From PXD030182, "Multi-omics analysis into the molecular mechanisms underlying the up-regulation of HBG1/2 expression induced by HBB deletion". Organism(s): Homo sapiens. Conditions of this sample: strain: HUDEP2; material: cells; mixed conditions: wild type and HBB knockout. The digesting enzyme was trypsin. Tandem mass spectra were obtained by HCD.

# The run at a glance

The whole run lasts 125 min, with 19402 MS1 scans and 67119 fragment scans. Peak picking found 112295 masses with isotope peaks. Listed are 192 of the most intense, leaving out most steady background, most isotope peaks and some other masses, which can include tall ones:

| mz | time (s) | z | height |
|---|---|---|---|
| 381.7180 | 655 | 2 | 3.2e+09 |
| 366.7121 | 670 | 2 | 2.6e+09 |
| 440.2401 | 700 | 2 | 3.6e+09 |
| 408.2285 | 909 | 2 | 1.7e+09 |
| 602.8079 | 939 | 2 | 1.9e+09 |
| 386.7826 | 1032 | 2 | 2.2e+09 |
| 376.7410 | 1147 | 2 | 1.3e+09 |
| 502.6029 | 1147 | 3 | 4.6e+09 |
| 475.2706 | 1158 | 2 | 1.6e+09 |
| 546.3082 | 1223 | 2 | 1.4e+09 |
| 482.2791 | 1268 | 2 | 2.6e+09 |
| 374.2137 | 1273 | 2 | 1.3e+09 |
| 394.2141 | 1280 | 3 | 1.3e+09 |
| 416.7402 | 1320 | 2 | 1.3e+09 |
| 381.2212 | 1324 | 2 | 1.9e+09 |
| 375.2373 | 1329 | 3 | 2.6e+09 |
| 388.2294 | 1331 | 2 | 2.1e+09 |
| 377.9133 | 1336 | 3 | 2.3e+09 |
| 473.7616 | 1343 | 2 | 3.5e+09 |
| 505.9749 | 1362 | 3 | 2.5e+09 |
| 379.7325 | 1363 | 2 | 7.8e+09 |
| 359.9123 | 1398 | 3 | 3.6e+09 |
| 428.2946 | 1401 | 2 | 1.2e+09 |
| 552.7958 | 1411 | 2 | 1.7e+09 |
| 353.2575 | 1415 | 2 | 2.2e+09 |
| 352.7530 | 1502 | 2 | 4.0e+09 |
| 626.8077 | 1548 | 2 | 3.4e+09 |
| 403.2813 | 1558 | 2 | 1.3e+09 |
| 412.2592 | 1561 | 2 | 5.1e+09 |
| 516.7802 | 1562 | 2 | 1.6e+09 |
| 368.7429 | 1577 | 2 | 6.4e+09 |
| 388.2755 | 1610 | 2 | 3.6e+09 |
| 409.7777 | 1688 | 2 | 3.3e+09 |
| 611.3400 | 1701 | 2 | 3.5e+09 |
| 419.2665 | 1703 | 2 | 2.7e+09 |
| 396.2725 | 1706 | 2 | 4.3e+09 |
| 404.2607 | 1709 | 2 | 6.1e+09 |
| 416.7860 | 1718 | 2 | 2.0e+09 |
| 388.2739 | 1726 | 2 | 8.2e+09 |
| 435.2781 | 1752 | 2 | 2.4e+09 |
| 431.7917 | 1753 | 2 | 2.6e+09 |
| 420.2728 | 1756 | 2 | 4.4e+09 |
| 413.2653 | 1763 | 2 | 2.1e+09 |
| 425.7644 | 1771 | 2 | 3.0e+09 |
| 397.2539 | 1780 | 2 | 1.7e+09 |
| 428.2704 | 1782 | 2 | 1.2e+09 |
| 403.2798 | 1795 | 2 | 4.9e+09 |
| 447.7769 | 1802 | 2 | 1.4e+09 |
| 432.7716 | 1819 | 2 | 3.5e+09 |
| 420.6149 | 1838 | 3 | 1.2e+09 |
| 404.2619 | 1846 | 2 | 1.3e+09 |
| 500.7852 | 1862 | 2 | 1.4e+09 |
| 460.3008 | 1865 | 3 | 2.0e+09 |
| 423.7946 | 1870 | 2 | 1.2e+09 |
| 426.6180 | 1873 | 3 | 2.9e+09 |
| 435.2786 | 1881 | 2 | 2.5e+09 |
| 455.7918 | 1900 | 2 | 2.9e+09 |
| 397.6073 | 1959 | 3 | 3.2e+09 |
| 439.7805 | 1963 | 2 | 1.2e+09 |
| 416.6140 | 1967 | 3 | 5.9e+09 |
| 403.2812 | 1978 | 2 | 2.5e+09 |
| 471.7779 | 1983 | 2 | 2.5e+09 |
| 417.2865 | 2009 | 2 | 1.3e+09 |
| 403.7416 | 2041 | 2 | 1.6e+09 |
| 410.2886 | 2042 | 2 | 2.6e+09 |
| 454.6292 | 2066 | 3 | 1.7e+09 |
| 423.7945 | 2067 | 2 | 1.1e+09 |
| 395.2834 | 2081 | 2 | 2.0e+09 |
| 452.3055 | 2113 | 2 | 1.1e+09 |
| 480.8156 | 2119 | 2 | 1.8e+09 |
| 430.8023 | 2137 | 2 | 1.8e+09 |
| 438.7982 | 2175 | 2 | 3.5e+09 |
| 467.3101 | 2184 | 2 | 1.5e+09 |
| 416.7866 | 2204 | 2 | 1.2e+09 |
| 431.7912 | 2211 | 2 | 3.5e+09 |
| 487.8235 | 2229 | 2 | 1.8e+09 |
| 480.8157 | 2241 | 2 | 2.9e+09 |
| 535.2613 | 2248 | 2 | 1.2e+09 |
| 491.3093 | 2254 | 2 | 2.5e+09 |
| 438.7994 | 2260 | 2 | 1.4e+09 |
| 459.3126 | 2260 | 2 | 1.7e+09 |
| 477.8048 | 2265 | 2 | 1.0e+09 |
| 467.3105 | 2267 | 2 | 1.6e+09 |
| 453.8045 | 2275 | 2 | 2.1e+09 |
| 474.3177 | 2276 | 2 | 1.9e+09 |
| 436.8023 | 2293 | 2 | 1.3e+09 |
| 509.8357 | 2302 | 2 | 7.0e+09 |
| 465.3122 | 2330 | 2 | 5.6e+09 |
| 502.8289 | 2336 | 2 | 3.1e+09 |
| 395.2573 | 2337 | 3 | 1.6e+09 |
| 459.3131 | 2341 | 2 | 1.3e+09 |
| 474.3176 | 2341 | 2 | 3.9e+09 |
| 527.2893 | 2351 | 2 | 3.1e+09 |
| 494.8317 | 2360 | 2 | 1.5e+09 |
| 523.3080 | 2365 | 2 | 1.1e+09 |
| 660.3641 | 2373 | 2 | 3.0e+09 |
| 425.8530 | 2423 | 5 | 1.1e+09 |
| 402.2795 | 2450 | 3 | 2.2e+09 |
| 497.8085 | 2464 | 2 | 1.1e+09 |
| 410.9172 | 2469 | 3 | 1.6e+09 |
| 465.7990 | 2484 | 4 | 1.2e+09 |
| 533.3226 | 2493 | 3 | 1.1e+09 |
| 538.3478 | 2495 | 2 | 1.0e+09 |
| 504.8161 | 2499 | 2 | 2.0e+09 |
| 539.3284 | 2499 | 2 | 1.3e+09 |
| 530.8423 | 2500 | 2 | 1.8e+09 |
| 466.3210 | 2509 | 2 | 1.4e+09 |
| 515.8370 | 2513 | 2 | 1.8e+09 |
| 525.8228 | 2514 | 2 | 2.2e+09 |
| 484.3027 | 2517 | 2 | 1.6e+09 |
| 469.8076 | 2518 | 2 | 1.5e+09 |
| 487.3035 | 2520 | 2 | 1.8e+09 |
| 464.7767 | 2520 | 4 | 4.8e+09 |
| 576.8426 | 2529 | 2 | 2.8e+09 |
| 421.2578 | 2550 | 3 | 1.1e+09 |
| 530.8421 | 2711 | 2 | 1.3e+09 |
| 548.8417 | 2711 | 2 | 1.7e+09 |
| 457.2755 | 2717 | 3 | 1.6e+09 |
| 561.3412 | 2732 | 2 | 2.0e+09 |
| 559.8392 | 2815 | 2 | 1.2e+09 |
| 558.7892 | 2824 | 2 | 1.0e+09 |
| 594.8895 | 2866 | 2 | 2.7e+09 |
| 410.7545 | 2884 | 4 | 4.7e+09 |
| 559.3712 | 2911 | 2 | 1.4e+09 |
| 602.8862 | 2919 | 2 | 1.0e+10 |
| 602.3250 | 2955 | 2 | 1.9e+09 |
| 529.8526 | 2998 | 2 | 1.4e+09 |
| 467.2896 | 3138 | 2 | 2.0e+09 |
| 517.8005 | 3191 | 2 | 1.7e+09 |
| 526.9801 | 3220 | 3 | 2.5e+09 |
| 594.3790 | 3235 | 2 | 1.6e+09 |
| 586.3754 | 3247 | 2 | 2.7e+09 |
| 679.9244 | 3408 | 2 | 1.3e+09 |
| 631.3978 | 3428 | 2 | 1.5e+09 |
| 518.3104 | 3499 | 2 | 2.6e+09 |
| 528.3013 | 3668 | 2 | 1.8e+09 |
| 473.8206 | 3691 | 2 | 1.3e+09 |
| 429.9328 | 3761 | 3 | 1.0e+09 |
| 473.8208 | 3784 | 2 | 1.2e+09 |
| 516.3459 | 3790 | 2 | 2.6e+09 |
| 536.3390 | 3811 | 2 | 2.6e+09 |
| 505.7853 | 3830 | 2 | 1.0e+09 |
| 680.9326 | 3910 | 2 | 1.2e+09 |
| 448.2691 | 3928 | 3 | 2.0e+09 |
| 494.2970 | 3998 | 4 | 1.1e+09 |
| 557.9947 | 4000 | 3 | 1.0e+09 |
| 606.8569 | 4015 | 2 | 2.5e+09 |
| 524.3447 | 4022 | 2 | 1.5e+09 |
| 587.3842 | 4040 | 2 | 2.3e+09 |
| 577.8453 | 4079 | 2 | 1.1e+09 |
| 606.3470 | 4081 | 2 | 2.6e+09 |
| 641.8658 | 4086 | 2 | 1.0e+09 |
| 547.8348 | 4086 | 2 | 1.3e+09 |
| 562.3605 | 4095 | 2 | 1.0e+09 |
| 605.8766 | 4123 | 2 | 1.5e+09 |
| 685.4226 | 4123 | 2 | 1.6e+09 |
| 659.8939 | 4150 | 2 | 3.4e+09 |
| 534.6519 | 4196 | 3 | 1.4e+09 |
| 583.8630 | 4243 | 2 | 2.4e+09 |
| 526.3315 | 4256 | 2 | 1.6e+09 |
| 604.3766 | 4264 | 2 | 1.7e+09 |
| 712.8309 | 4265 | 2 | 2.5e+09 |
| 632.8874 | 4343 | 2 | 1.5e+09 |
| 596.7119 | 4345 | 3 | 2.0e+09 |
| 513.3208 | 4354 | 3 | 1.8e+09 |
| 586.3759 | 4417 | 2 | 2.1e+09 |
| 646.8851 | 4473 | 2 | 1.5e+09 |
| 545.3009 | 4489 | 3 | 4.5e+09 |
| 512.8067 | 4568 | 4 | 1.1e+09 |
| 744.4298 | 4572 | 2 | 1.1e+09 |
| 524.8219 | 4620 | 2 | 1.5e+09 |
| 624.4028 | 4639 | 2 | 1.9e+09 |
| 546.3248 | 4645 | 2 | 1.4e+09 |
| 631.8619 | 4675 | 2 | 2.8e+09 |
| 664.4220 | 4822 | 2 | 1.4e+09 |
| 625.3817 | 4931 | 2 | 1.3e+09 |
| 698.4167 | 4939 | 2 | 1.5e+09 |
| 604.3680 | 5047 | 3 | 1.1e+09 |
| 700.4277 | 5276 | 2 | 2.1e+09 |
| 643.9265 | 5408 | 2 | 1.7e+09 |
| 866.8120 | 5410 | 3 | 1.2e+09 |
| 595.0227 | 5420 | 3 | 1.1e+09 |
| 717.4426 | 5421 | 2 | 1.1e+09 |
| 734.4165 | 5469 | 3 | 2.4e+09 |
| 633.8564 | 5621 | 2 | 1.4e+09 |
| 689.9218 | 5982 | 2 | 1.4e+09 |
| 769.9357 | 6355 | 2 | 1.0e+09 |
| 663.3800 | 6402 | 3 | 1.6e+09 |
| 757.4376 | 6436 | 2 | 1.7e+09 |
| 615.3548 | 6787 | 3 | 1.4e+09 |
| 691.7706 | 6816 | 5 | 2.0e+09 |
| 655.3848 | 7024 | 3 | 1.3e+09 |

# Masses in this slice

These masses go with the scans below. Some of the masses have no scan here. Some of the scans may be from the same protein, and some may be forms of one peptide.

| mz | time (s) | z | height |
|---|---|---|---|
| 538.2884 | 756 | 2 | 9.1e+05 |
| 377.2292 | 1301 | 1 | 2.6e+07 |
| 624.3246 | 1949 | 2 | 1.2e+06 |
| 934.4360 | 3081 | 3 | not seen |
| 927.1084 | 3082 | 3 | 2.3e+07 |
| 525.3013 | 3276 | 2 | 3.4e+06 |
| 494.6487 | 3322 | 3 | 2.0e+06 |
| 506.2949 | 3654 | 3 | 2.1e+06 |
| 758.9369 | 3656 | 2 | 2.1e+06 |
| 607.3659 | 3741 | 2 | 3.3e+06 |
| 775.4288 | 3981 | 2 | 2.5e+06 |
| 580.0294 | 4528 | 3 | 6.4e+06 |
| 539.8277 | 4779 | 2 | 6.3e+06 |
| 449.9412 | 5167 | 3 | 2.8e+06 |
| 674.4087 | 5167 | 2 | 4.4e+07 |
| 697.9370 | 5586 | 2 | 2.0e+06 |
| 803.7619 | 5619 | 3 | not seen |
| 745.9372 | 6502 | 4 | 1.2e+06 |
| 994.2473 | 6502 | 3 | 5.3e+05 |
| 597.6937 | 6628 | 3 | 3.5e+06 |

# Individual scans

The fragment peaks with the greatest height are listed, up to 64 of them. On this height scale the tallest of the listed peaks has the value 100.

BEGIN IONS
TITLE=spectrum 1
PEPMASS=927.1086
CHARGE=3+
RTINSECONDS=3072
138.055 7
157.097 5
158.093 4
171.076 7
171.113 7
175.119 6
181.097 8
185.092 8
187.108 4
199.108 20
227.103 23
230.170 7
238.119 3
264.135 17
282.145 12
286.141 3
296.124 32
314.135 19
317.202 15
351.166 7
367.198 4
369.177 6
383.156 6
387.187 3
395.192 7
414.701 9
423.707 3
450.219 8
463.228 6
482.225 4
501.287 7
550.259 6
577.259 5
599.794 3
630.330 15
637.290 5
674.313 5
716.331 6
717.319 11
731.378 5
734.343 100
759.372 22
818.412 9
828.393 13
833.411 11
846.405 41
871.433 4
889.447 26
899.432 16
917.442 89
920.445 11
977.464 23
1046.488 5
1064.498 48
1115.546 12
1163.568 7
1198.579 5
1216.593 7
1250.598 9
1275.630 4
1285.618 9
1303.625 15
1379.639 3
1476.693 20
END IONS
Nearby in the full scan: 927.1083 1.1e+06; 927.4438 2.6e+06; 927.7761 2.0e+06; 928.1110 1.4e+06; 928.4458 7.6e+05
Peptide matches: {"[TMT6plex]-SPSEESAPTTSPESVSGSVPSSGSSGR": 0.99}
Source protein: UV excision repair protein RAD23 homolog A (RAD23A, P54725)
Peaks accounted for:
157.10  int PS-CO
158.09  y1-NH3
171.11  int PT-CO
175.12  y1
181.10  int PT-H2O
185.09  int PS
187.11  int SV
199.11  int PT
227.10  int PE
230.17  whole tag
286.14  int TSP
296.12  int PSE-H2O
314.14  int PSE
317.20  b1
387.19  int PTTS
463.23  y5
501.29  b3
550.26  y6
630.33  b4
637.29  y7
716.33  y8-H2O
717.32  y8-NH3
731.38  a5
734.34  y8
759.37  b5
818.41  a6
828.39  b6-H2O
833.41  y9
846.41  b6
889.45  a7
899.43  b7-H2O
917.44  b7
920.45  y10
977.46  y11
1046.49  y12-H2O
1064.50  y12
1115.55  b9
1163.57  y13
1198.58  b10-H2O
1216.59  b10
1250.60  y14
1275.63  a11
1285.62  b11-H2O
1303.63  b11
1379.64  y15
1476.69  y16

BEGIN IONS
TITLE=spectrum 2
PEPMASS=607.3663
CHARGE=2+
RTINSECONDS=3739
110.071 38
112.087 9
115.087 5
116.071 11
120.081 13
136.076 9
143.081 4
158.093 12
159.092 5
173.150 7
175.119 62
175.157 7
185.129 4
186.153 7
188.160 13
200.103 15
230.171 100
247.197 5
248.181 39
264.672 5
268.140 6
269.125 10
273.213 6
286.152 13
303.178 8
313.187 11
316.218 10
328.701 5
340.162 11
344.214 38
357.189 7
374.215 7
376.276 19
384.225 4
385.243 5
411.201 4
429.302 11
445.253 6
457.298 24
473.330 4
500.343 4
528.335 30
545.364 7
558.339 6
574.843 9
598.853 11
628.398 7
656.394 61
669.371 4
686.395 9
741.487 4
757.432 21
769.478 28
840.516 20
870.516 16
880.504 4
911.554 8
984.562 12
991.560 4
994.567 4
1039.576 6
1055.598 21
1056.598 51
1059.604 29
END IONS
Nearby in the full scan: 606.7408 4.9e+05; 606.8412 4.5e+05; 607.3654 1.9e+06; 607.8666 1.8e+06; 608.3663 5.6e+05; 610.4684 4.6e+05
Peptide matches: {"[TMT6plex]-NLAQLAAQR": 0.99}
Source protein: Calcineurin-binding protein cabin-1 (CABIN1, Q9Y6J0)
Peaks accounted for:
112.09  R-NH3 immonium
115.09  int AA-CO
143.08  int AA
158.09  y1-NH3
175.12  y1
185.13  int LA
200.10  int AQ
230.17  whole tag
286.15  y2-NH3
303.18  y2
313.19  int LAQ
316.22  a1
344.21  b1
357.19  y3-NH3
374.22  y3
384.23  int AQLA
429.30  a2
445.25  y4
457.30  b2
500.34  a3
528.34  b3
558.34  y5
598.85  p-NH3 2+
628.40  a4
656.39  b4
669.37  y6-NH3
686.40  y6
741.49  a5
757.43  y7
769.48  b5
840.52  b6
870.52  y8
911.55  b7

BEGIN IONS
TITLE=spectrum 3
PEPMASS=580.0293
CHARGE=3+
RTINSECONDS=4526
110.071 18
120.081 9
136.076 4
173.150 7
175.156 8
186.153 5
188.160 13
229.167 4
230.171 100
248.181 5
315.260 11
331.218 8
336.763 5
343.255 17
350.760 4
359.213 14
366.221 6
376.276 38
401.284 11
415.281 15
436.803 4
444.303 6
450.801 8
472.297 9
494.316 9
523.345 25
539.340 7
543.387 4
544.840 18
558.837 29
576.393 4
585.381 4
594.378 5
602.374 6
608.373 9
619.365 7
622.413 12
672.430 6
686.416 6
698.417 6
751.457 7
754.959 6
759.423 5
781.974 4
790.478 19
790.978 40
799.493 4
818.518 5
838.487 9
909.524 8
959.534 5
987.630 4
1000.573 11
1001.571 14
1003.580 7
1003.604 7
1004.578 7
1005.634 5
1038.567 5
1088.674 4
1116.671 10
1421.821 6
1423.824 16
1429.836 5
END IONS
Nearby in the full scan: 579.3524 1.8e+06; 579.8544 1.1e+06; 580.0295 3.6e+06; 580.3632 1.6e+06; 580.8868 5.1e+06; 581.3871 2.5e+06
Peptide matches: {"[TMT6plex]-LK[TMT6plex]EASEVFK[TMT6plex]": 0.99}
Source protein: N-alpha-acetyltransferase 16, NatA auxiliary subunit (NAA16, Q6N069)
Peaks accounted for:
120.08  F immonium
230.17  whole tag
315.26  a1
343.26  b1
350.76  b2 2+
376.28  y1
415.28  b3 2+
450.80  b4 2+
494.32  b5 2+
523.35  y2
558.84  b6 2+
608.37  b7 2+
622.41  y3
698.42  y8 2+
751.46  y4
838.49  y5
909.52  y6
987.63  b5
1038.57  y7
1088.67  a6
1116.67  b6

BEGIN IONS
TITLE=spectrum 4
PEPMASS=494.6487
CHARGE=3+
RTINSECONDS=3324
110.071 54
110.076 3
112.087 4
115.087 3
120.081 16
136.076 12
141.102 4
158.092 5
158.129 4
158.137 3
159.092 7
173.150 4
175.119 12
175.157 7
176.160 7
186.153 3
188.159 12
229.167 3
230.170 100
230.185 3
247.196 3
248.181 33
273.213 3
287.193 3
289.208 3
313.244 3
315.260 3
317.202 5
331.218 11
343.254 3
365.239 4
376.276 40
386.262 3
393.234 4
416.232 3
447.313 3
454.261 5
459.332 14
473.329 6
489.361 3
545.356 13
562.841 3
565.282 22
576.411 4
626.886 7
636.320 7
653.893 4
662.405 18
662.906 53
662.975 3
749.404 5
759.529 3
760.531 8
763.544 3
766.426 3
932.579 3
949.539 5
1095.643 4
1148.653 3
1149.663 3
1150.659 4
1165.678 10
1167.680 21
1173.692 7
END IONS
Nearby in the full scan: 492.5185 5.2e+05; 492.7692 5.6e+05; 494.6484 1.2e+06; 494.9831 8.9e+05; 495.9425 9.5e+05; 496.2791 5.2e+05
Peptide matches: {"[TMT6plex]-YGDALK[TMT6plex]K[TMT6plex]": 0.95}
Source protein: N-alpha-acetyltransferase 16, NatA auxiliary subunit (NAA16, Q6N069)
Peaks accounted for:
136.08  Y immonium
230.17  whole tag
365.24  a1
376.28  y1
393.23  b1
459.33  y4 2+
545.36  y6 2+
565.28  b3
636.32  b4
749.40  b5

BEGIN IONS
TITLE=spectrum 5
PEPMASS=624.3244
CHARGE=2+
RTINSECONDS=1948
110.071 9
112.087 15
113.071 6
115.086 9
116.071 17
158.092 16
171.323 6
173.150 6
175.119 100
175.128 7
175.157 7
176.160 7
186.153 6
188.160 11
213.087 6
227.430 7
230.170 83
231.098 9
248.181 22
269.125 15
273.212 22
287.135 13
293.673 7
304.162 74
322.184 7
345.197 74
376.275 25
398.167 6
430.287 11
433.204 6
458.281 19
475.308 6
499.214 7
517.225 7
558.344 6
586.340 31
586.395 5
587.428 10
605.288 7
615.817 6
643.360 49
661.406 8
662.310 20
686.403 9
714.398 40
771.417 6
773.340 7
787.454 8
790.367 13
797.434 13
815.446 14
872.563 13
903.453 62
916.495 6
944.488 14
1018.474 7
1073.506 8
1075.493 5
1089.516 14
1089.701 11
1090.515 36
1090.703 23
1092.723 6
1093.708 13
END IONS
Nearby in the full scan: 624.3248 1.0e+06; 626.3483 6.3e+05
Peptide matches: {"[TMT6plex]-DLQGATEER": 0.99}
Source protein: Calcineurin-binding protein cabin-1 (CABIN1, Q9Y6J0)
Peaks accounted for:
112.09  R-NH3 immonium
158.09  y1-NH3
175.12  y1
213.09  int TE-H2O
230.17  whole tag
231.10  int TE
287.14  y2-NH3
304.16  y2
345.20  b1
430.29  a2
433.20  y3
458.28  b2
517.23  y4-NH3
558.34  a3
586.34  b3
605.29  y5
615.82  p-NH3 2+
643.36  b4
662.31  y6
686.40  a5
714.40  b5
773.34  y7-NH3
787.45  a6
790.37  y7
797.43  b6-H2O
815.45  b6
903.45  y8
916.50  a7
944.49  b7

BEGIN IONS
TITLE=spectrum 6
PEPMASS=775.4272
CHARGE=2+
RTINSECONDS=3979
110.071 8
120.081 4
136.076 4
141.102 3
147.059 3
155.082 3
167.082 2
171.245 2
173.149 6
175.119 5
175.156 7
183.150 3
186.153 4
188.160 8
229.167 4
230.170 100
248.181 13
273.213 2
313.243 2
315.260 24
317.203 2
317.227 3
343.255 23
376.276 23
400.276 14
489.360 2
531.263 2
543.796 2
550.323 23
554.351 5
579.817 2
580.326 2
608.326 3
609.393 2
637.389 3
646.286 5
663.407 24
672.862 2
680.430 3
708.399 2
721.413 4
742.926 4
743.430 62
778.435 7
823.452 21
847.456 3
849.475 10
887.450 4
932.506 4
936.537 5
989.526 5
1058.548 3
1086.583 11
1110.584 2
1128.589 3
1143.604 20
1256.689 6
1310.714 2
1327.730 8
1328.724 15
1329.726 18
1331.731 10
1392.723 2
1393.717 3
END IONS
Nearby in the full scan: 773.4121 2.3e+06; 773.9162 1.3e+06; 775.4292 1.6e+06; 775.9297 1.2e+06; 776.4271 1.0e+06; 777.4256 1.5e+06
Peptide matches: {"[+229.1629]-LGPGM[+15.9949]ADIC[+71.0371]K[+229.1629]": 0.90}
Source protein: Prosaposin (PSAP, P07602)
Peaks accounted for:
230.17  whole tag
315.26  a1
343.26  b1
376.28  y1
400.28  b2
550.32  y2
554.35  b4
637.39  b5-CH4SO
663.41  y3
743.43  p-CH4SO 2+
778.44  y4
823.45  b7-CH4SO
849.48  y5
887.45  b7
932.51  y6-CH4SO
936.54  b8-CH4SO
989.53  y7-CH4SO
1086.58  y8-CH4SO
1110.58  b9-CH4SO
1143.60  y9-CH4SO

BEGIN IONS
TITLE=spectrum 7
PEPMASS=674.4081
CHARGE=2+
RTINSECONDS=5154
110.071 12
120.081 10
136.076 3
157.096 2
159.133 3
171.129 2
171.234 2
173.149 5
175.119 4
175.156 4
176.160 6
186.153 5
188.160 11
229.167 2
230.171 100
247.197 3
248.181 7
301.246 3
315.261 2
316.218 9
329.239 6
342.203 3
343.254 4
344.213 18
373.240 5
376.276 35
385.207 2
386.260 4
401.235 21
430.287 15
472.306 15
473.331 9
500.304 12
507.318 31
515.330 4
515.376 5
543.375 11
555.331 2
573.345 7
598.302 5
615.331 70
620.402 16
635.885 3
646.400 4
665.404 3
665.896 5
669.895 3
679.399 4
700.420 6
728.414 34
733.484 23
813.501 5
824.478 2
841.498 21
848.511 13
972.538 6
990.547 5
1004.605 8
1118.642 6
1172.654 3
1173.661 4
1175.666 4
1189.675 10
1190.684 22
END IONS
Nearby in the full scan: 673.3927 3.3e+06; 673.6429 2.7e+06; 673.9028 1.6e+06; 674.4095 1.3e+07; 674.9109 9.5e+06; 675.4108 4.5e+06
Peptide matches: {"[TMT6plex]-NGVDLLMK[TMT6plex]": 0.99}
Source protein: Actin-related protein 2/3 complex subunit 5-like protein (ARPC5L, Q9BPX5) (or a close relative)
Peaks accounted for:
157.10  int GV
230.17  whole tag
316.22  a1
342.20  int DLL
344.21  b1
373.24  a2
376.28  y1
385.21  int GVDL
401.24  b2
472.31  a3
500.30  b3
507.32  y2
598.30  b4-NH3
615.33  b4
620.40  y3
665.40  p-H2O 2+
665.90  p-NH3 2+
700.42  a5
728.41  b5
733.48  y4
813.50  a6
824.48  b6-NH3
841.50  b6
848.51  y5
972.54  b7
1004.61  y7

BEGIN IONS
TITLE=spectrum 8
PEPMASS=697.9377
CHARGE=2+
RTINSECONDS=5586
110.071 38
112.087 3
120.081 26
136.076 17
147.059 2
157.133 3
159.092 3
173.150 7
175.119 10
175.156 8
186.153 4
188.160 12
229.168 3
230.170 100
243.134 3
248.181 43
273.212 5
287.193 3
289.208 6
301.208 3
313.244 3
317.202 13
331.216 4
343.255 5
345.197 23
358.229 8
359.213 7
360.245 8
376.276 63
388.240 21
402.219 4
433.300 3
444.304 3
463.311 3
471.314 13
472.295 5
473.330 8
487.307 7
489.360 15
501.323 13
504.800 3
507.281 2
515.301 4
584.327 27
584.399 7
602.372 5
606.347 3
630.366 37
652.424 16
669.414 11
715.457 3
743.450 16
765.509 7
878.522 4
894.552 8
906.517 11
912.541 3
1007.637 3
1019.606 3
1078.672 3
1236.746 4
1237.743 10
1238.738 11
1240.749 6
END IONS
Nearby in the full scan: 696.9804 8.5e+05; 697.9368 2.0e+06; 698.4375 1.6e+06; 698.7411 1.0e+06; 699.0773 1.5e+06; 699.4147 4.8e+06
Peptide matches: {"[TMT6plex]-SAIEIYLK[TMT6plex]": 0.99}
Source protein: N-alpha-acetyltransferase 16, NatA auxiliary subunit (NAA16, Q6N069)
Peaks accounted for:
136.08  Y immonium
230.17  whole tag
289.21  a1
317.20  b1
360.25  a2
376.28  y1
388.24  b2
473.33  a3
489.36  y2
501.32  b3
602.37  a4
630.37  b4
652.42  y3
715.46  a5
743.45  b5
765.51  y4
878.52  a6
894.55  y5
906.52  b6
1007.64  y6
1019.61  b7
1078.67  y7

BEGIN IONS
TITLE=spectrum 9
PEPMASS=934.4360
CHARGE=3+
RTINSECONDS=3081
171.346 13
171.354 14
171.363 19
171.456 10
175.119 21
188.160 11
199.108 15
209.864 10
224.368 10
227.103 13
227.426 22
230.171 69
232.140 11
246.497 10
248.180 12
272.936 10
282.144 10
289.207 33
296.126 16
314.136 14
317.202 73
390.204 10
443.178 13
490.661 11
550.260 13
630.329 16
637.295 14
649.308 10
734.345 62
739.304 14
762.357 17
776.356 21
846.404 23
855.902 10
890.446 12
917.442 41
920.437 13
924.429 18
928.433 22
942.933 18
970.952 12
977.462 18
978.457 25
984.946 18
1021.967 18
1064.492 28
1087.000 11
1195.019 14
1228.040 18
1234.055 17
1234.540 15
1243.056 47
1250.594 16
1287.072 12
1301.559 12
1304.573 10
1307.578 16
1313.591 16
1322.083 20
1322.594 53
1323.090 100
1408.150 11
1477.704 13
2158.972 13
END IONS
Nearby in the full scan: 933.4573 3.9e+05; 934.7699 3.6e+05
Relative to scan 1, this peptide measures about 21.98 Da heavier. Recurring here: that scan's y1, y6, y7, y8, y10, y11, y12 and y14.
Peptide matches: {"[TMT6plex]-SPSEESAPTTSPESVSGSVPSSGSSGR with a sodium ion in place of a proton (+21.982 Da); the site is not settled": 0.90}
Source protein: UV excision repair protein RAD23 homolog A (RAD23A, P54725)
Peaks accounted for:
175.12  y1
199.11  int PT
230.17  whole tag
232.14  y2
289.21  a1
296.13  int PSE-H2O
314.14  int PSE
317.20  b1
443.18  int PSEE
550.26  y6
630.33  b4
637.30  y7
734.35  y8
846.40  b6
917.44  b7
920.44  y10
928.43  p-H2O 3+
942.93  y20 2+
977.46  y11
978.46  y21 2+
1021.97  y22 2+
1064.49  y12
1234.06  y26-H2O 2+
1234.54  y26-NH3 2+
1243.06  y26 2+
1250.59  y14

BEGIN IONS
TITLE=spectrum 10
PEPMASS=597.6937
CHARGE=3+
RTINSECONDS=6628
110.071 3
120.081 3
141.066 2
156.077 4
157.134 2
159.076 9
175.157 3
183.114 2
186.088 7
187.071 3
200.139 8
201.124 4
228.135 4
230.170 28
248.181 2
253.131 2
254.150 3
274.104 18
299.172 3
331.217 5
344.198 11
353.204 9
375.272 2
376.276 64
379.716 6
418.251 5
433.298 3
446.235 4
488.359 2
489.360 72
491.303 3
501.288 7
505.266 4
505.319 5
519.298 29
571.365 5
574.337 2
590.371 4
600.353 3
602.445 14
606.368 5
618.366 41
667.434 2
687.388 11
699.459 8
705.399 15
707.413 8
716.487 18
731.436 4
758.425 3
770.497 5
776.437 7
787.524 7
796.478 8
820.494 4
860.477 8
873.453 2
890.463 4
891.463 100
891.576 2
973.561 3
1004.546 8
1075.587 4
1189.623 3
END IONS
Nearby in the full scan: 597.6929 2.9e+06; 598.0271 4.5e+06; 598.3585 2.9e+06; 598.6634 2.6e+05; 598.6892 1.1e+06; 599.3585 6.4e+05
Peptide matches: {"[TMT6plex]-TSTVSADLANLLK[TMT6plex]": 0.99}
Source protein: Calcineurin-binding protein cabin-1 (CABIN1, Q9Y6J0)
Peaks accounted for:
141.07  int SA-H2O
159.08  int SA
183.11  int TV-H2O
186.09  int AN
187.07  int AD
200.14  int NL-CO
201.12  int TV
228.14  int NL
230.17  whole tag
274.10  int SAD
299.17  int LAN
331.22  b1
376.28  y1
418.25  b2
489.36  y2
491.30  a3
501.29  b3-H2O
519.30  b3
590.37  a4
600.35  b4-H2O
602.45  y3
618.37  b4
687.39  b5-H2O
699.46  y4-NH3
705.40  b5
716.49  y4
758.43  b6-H2O
770.50  y5-NH3
776.44  b6
787.52  y5
873.45  b7-H2O
891.46  b7
1004.55  b8
1075.59  b9
1189.62  b10

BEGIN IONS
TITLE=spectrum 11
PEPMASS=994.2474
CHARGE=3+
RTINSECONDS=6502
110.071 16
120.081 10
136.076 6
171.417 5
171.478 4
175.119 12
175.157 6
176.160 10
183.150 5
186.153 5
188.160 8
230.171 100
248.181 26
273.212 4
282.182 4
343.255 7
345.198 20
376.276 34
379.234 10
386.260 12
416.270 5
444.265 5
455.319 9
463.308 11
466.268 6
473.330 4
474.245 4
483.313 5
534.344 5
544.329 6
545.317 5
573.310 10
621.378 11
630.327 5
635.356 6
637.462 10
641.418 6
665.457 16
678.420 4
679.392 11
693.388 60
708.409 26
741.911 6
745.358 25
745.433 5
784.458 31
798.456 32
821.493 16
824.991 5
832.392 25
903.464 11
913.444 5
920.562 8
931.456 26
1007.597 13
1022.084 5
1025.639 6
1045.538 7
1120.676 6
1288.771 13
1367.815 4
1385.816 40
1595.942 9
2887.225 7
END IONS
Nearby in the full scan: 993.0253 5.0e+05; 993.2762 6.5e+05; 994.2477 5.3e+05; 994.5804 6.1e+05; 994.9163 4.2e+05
Peptide matches: {"[TMT6plex]-DVEGDSVPK[TMT6plex]PLPPALSVISSASK[TMT6plex]": 0.99}
Source protein: HEAT repeat-containing protein 5A (HEATR5A, Q86XA9)
Peaks accounted for:
230.17  whole tag
282.18  int PAL
345.20  b1
376.28  y1
379.23  int LPPA
416.27  a2
444.27  b2
455.32  int PK[TMT6plex]
463.31  y2
466.27  int PPALS
534.34  y3
545.32  a3
573.31  b3
621.38  y4
630.33  b4
641.42  int SVPK[TMT6plex]
665.46  int PK[TMT6plex]PL
693.39  b9 2+
708.41  y5
741.91  b10 2+
745.36  b5
798.46  b11 2+
821.49  y6
832.39  b6
903.46  a7
913.44  b7-H2O
920.56  y7
931.46  b7
1007.60  y8
1022.08  b16-H2O 2+
1025.64  y16 2+
1120.68  y9
1288.77  y11
1367.82  y12-H2O
1385.82  y12
1595.94  y14

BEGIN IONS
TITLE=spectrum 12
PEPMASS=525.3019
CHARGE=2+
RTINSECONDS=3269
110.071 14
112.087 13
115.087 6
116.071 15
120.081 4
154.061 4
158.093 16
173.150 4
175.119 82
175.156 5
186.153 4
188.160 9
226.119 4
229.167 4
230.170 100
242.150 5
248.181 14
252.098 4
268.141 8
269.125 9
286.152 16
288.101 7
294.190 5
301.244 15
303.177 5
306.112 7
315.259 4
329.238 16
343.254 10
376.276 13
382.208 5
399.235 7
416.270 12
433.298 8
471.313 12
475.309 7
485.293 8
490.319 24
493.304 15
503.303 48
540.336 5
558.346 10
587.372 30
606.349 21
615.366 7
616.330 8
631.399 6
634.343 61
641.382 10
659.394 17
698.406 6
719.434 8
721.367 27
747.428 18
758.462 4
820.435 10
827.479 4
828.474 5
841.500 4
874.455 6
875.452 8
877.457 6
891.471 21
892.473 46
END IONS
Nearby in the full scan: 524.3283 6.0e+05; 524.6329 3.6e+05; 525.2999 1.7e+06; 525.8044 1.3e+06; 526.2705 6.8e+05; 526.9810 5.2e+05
Peptide matches: {"[TMT6plex]-VSSMLQR": 0.99}
Source protein: Calcineurin-binding protein cabin-1 (CABIN1, Q9Y6J0)
Peaks accounted for:
112.09  R-NH3 immonium
158.09  y1-NH3
175.12  y1
230.17  whole tag
286.15  y2-NH3
288.10  int SSM-H2O
301.24  a1
303.18  y2
306.11  int SSM
329.24  b1
399.24  y3-NH3
416.27  b2
475.31  a3
485.29  b3-H2O
503.30  b3
606.35  a4
616.33  b4-H2O
634.34  b4
719.43  a5
721.37  y6
747.43  b5

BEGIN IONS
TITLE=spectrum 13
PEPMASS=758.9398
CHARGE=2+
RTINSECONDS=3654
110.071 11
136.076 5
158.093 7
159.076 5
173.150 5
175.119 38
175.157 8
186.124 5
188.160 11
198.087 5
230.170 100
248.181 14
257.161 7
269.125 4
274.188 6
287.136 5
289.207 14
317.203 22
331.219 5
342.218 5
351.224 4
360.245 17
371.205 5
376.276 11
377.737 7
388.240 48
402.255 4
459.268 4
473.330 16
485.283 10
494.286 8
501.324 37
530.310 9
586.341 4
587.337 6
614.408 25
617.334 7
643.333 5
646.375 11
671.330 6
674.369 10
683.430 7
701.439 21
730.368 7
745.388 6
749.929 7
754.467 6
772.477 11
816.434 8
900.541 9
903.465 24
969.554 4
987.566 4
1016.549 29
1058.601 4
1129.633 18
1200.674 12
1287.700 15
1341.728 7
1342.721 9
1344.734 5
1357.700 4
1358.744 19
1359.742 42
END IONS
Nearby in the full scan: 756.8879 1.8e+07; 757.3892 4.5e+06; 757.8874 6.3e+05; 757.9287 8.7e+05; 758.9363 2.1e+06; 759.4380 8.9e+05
Peptide matches: {"[TMT6plex]-SAILSAQSAANVR": 0.99}
Source protein: Calcineurin-binding protein cabin-1 (CABIN1, Q9Y6J0)
Peaks accounted for:
158.09  y1-NH3
159.08  int SA
175.12  y1
230.17  whole tag
257.16  y2-NH3
269.13  int SAQ-H2O
274.19  y2
287.14  int SAQ
289.21  a1
317.20  b1
360.25  a2
371.21  y3-NH3
388.24  b2
459.27  y4
473.33  a3
501.32  b3
530.31  y5
614.41  b4
617.33  y6
683.43  b5-H2O
701.44  b5
745.39  y7
749.93  p-H2O 2+
754.47  b6-H2O
772.48  b6
816.43  y8
900.54  b7
903.47  y9
969.55  b8-H2O
987.57  b8
1016.55  y10
1058.60  b9
1129.63  b10
1200.67  y12

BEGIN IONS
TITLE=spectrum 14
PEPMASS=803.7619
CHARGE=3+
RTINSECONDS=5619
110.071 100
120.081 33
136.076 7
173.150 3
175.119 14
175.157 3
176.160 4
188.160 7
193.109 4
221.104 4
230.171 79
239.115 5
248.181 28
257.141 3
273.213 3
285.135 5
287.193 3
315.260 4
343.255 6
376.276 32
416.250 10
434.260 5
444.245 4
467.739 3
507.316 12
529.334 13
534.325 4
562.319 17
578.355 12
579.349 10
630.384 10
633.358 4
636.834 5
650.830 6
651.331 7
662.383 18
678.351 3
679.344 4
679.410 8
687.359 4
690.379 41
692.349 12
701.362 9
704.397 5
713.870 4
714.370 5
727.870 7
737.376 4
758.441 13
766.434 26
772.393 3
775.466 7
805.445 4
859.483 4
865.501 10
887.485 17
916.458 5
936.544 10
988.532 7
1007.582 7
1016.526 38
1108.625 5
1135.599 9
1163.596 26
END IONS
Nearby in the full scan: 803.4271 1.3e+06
Peptide matches: {"[TMT6plex]-WLTQEEFHTAAVSTAMK[TMT6plex] via the M+1 peak": 0.99}
Source protein: Adenine DNA glycosylase (MUTYH, Q9UIF7)
Peaks accounted for:
110.07  H immonium
120.08  F immonium
221.10  int HT-H2O
230.17  whole tag
239.12  int HT
257.14  int FH-CO
285.14  int FH
376.28  y1
416.25  b1
507.32  y2
529.33  b2
578.36  y3
630.38  b3
650.83  b8 2+
651.33  b8 2+ M+1
692.35  b9-H2O 2+
701.36  b9 2+
727.87  b10-H2O 2+
758.44  b4
766.43  y5
772.39  b11 2+
865.50  y6
887.49  b5
936.54  y7
988.53  a6
1007.58  y8
1016.53  b6
1108.63  y9
1135.60  a7
1163.60  b7

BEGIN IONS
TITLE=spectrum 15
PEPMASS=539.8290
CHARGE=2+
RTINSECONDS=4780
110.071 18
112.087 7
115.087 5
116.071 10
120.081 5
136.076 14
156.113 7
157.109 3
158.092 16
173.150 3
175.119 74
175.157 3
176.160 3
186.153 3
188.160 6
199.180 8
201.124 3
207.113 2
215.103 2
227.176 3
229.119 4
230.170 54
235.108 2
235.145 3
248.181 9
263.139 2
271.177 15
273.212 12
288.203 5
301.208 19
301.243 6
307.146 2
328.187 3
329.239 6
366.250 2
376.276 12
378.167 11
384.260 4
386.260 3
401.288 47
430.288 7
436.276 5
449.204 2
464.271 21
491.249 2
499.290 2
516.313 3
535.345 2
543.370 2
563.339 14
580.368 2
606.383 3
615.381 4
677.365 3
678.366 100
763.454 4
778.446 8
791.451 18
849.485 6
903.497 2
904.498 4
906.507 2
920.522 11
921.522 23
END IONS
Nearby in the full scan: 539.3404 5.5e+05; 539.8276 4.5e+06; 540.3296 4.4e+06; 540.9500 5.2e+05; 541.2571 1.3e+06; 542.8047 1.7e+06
Peptide matches: {"[TMT6plex]-AYVDLLR": 0.99}
Source protein: N-alpha-acetyltransferase 16, NatA auxiliary subunit (NAA16, Q6N069)
Peaks accounted for:
112.09  R-NH3 immonium
136.08  Y immonium
157.11  y1-H2O
158.09  y1-NH3
175.12  y1
199.18  int LL-CO
201.12  int DL-CO
215.10  int VD
227.18  int LL
229.12  int DL
230.17  whole tag
235.15  int YV-CO
263.14  int YV
271.18  y2-NH3
273.21  a1
288.20  y2
301.21  b1
328.19  int VDL
378.17  int YVD
384.26  y3-NH3
401.29  y3
436.28  a2
464.27  b2
491.25  int YVDL
499.29  y4-NH3
516.31  y4
535.35  a3
563.34  b3
615.38  y5
678.37  b4
763.45  a5
778.45  y6
791.45  b5

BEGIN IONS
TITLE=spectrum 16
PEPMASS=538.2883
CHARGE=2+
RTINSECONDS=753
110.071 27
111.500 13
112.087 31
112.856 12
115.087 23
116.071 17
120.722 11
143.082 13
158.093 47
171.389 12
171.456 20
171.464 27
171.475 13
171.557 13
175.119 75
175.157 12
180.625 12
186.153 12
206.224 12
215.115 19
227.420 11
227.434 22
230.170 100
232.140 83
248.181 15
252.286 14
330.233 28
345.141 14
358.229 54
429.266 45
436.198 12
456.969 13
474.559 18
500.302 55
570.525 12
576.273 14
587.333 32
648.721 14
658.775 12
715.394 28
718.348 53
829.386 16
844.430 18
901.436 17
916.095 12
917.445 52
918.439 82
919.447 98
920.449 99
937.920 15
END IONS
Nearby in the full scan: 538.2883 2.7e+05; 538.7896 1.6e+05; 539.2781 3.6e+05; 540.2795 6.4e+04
Peptide matches: {"[TMT6plex]-QAASQEGR": 0.99}
Source protein: Adenine DNA glycosylase (MUTYH, Q9UIF7)
Peaks accounted for:
112.09  R-NH3 immonium
158.09  y1-NH3
175.12  y1
215.12  y2-NH3
230.17  whole tag
232.14  y2
330.23  a1
345.14  int SQE
358.23  b1
429.27  b2
500.30  b3
576.27  y5
587.33  b4
715.39  b5
718.35  y7
844.43  b6

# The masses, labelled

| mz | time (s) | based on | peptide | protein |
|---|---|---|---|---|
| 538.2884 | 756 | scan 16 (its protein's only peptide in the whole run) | [TMT6plex]-QAASQEGR | MUTYH (rests on one peptide) |
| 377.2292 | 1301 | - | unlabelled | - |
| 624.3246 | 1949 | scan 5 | [TMT6plex]-DLQGATEER | CABIN1 |
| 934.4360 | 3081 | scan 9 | [TMT6plex]-SPSEESAPTTSPESVSGSVPSSGSSGR with a sodium ion in place of a proton (+21.982 Da); the site is not settled | RAD23A |
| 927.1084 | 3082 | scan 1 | [TMT6plex]-SPSEESAPTTSPESVSGSVPSSGSSGR | RAD23A |
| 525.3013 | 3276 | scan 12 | [TMT6plex]-VSSMLQR | CABIN1 |
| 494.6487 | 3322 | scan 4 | [TMT6plex]-YGDALK[TMT6plex]K[TMT6plex] | NAA16 |
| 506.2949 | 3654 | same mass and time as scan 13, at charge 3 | [TMT6plex]-SAILSAQSAANVR | CABIN1 |
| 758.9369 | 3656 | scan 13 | [TMT6plex]-SAILSAQSAANVR | CABIN1 |
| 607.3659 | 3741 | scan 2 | [TMT6plex]-NLAQLAAQR | CABIN1 |
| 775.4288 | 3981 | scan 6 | [+229.1629]-LGPGM[+15.9949]ADIC[+71.0371]K[+229.1629] | PSAP |
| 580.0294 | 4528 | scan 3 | [TMT6plex]-LK[TMT6plex]EASEVFK[TMT6plex] | NAA16 |
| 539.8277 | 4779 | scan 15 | [TMT6plex]-AYVDLLR | NAA16 |
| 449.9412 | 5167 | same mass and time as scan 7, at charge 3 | [TMT6plex]-NGVDLLMK[TMT6plex] | ARPC5L (or a close relative) |
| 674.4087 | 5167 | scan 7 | [TMT6plex]-NGVDLLMK[TMT6plex] | ARPC5L (or a close relative) |
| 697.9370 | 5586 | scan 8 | [TMT6plex]-SAIEIYLK[TMT6plex] | NAA16 |
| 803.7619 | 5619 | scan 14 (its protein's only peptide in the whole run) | [TMT6plex]-WLTQEEFHTAAVSTAMK[TMT6plex] via the M+1 peak | MUTYH (rests on one peptide) |
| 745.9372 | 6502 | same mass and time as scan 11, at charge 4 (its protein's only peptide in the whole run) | [TMT6plex]-DVEGDSVPK[TMT6plex]PLPPALSVISSASK[TMT6plex] | HEATR5A (rests on one peptide) |
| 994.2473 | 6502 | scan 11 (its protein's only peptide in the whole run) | [TMT6plex]-DVEGDSVPK[TMT6plex]PLPPALSVISSASK[TMT6plex] | HEATR5A (rests on one peptide) |
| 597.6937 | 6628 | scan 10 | [TMT6plex]-TSTVSADLANLLK[TMT6plex] | CABIN1 |

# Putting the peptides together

- Scans 2, 5, 10, 12 and 13: 5 peptides of Calcineurin-binding protein cabin-1 (CABIN1, Q9Y6J0). These scans cover residues 95-103, 998-1010, 1425-1433, 1625-1631 and 2174-2186 of its 2220 residues.
- Scans 3, 4, 8 and 15: 4 peptides of N-alpha-acetyltransferase 16, NatA auxiliary subunit (NAA16, Q6N069). These scans cover residues 240-248, 501-507, 537-543 and 560-567 of its 864 residues.
- Scans 14 and 16: 2 peptides of Adenine DNA glycosylase (MUTYH, Q9UIF7). These scans cover residues 29-36 and 472-488 of its 546 residues.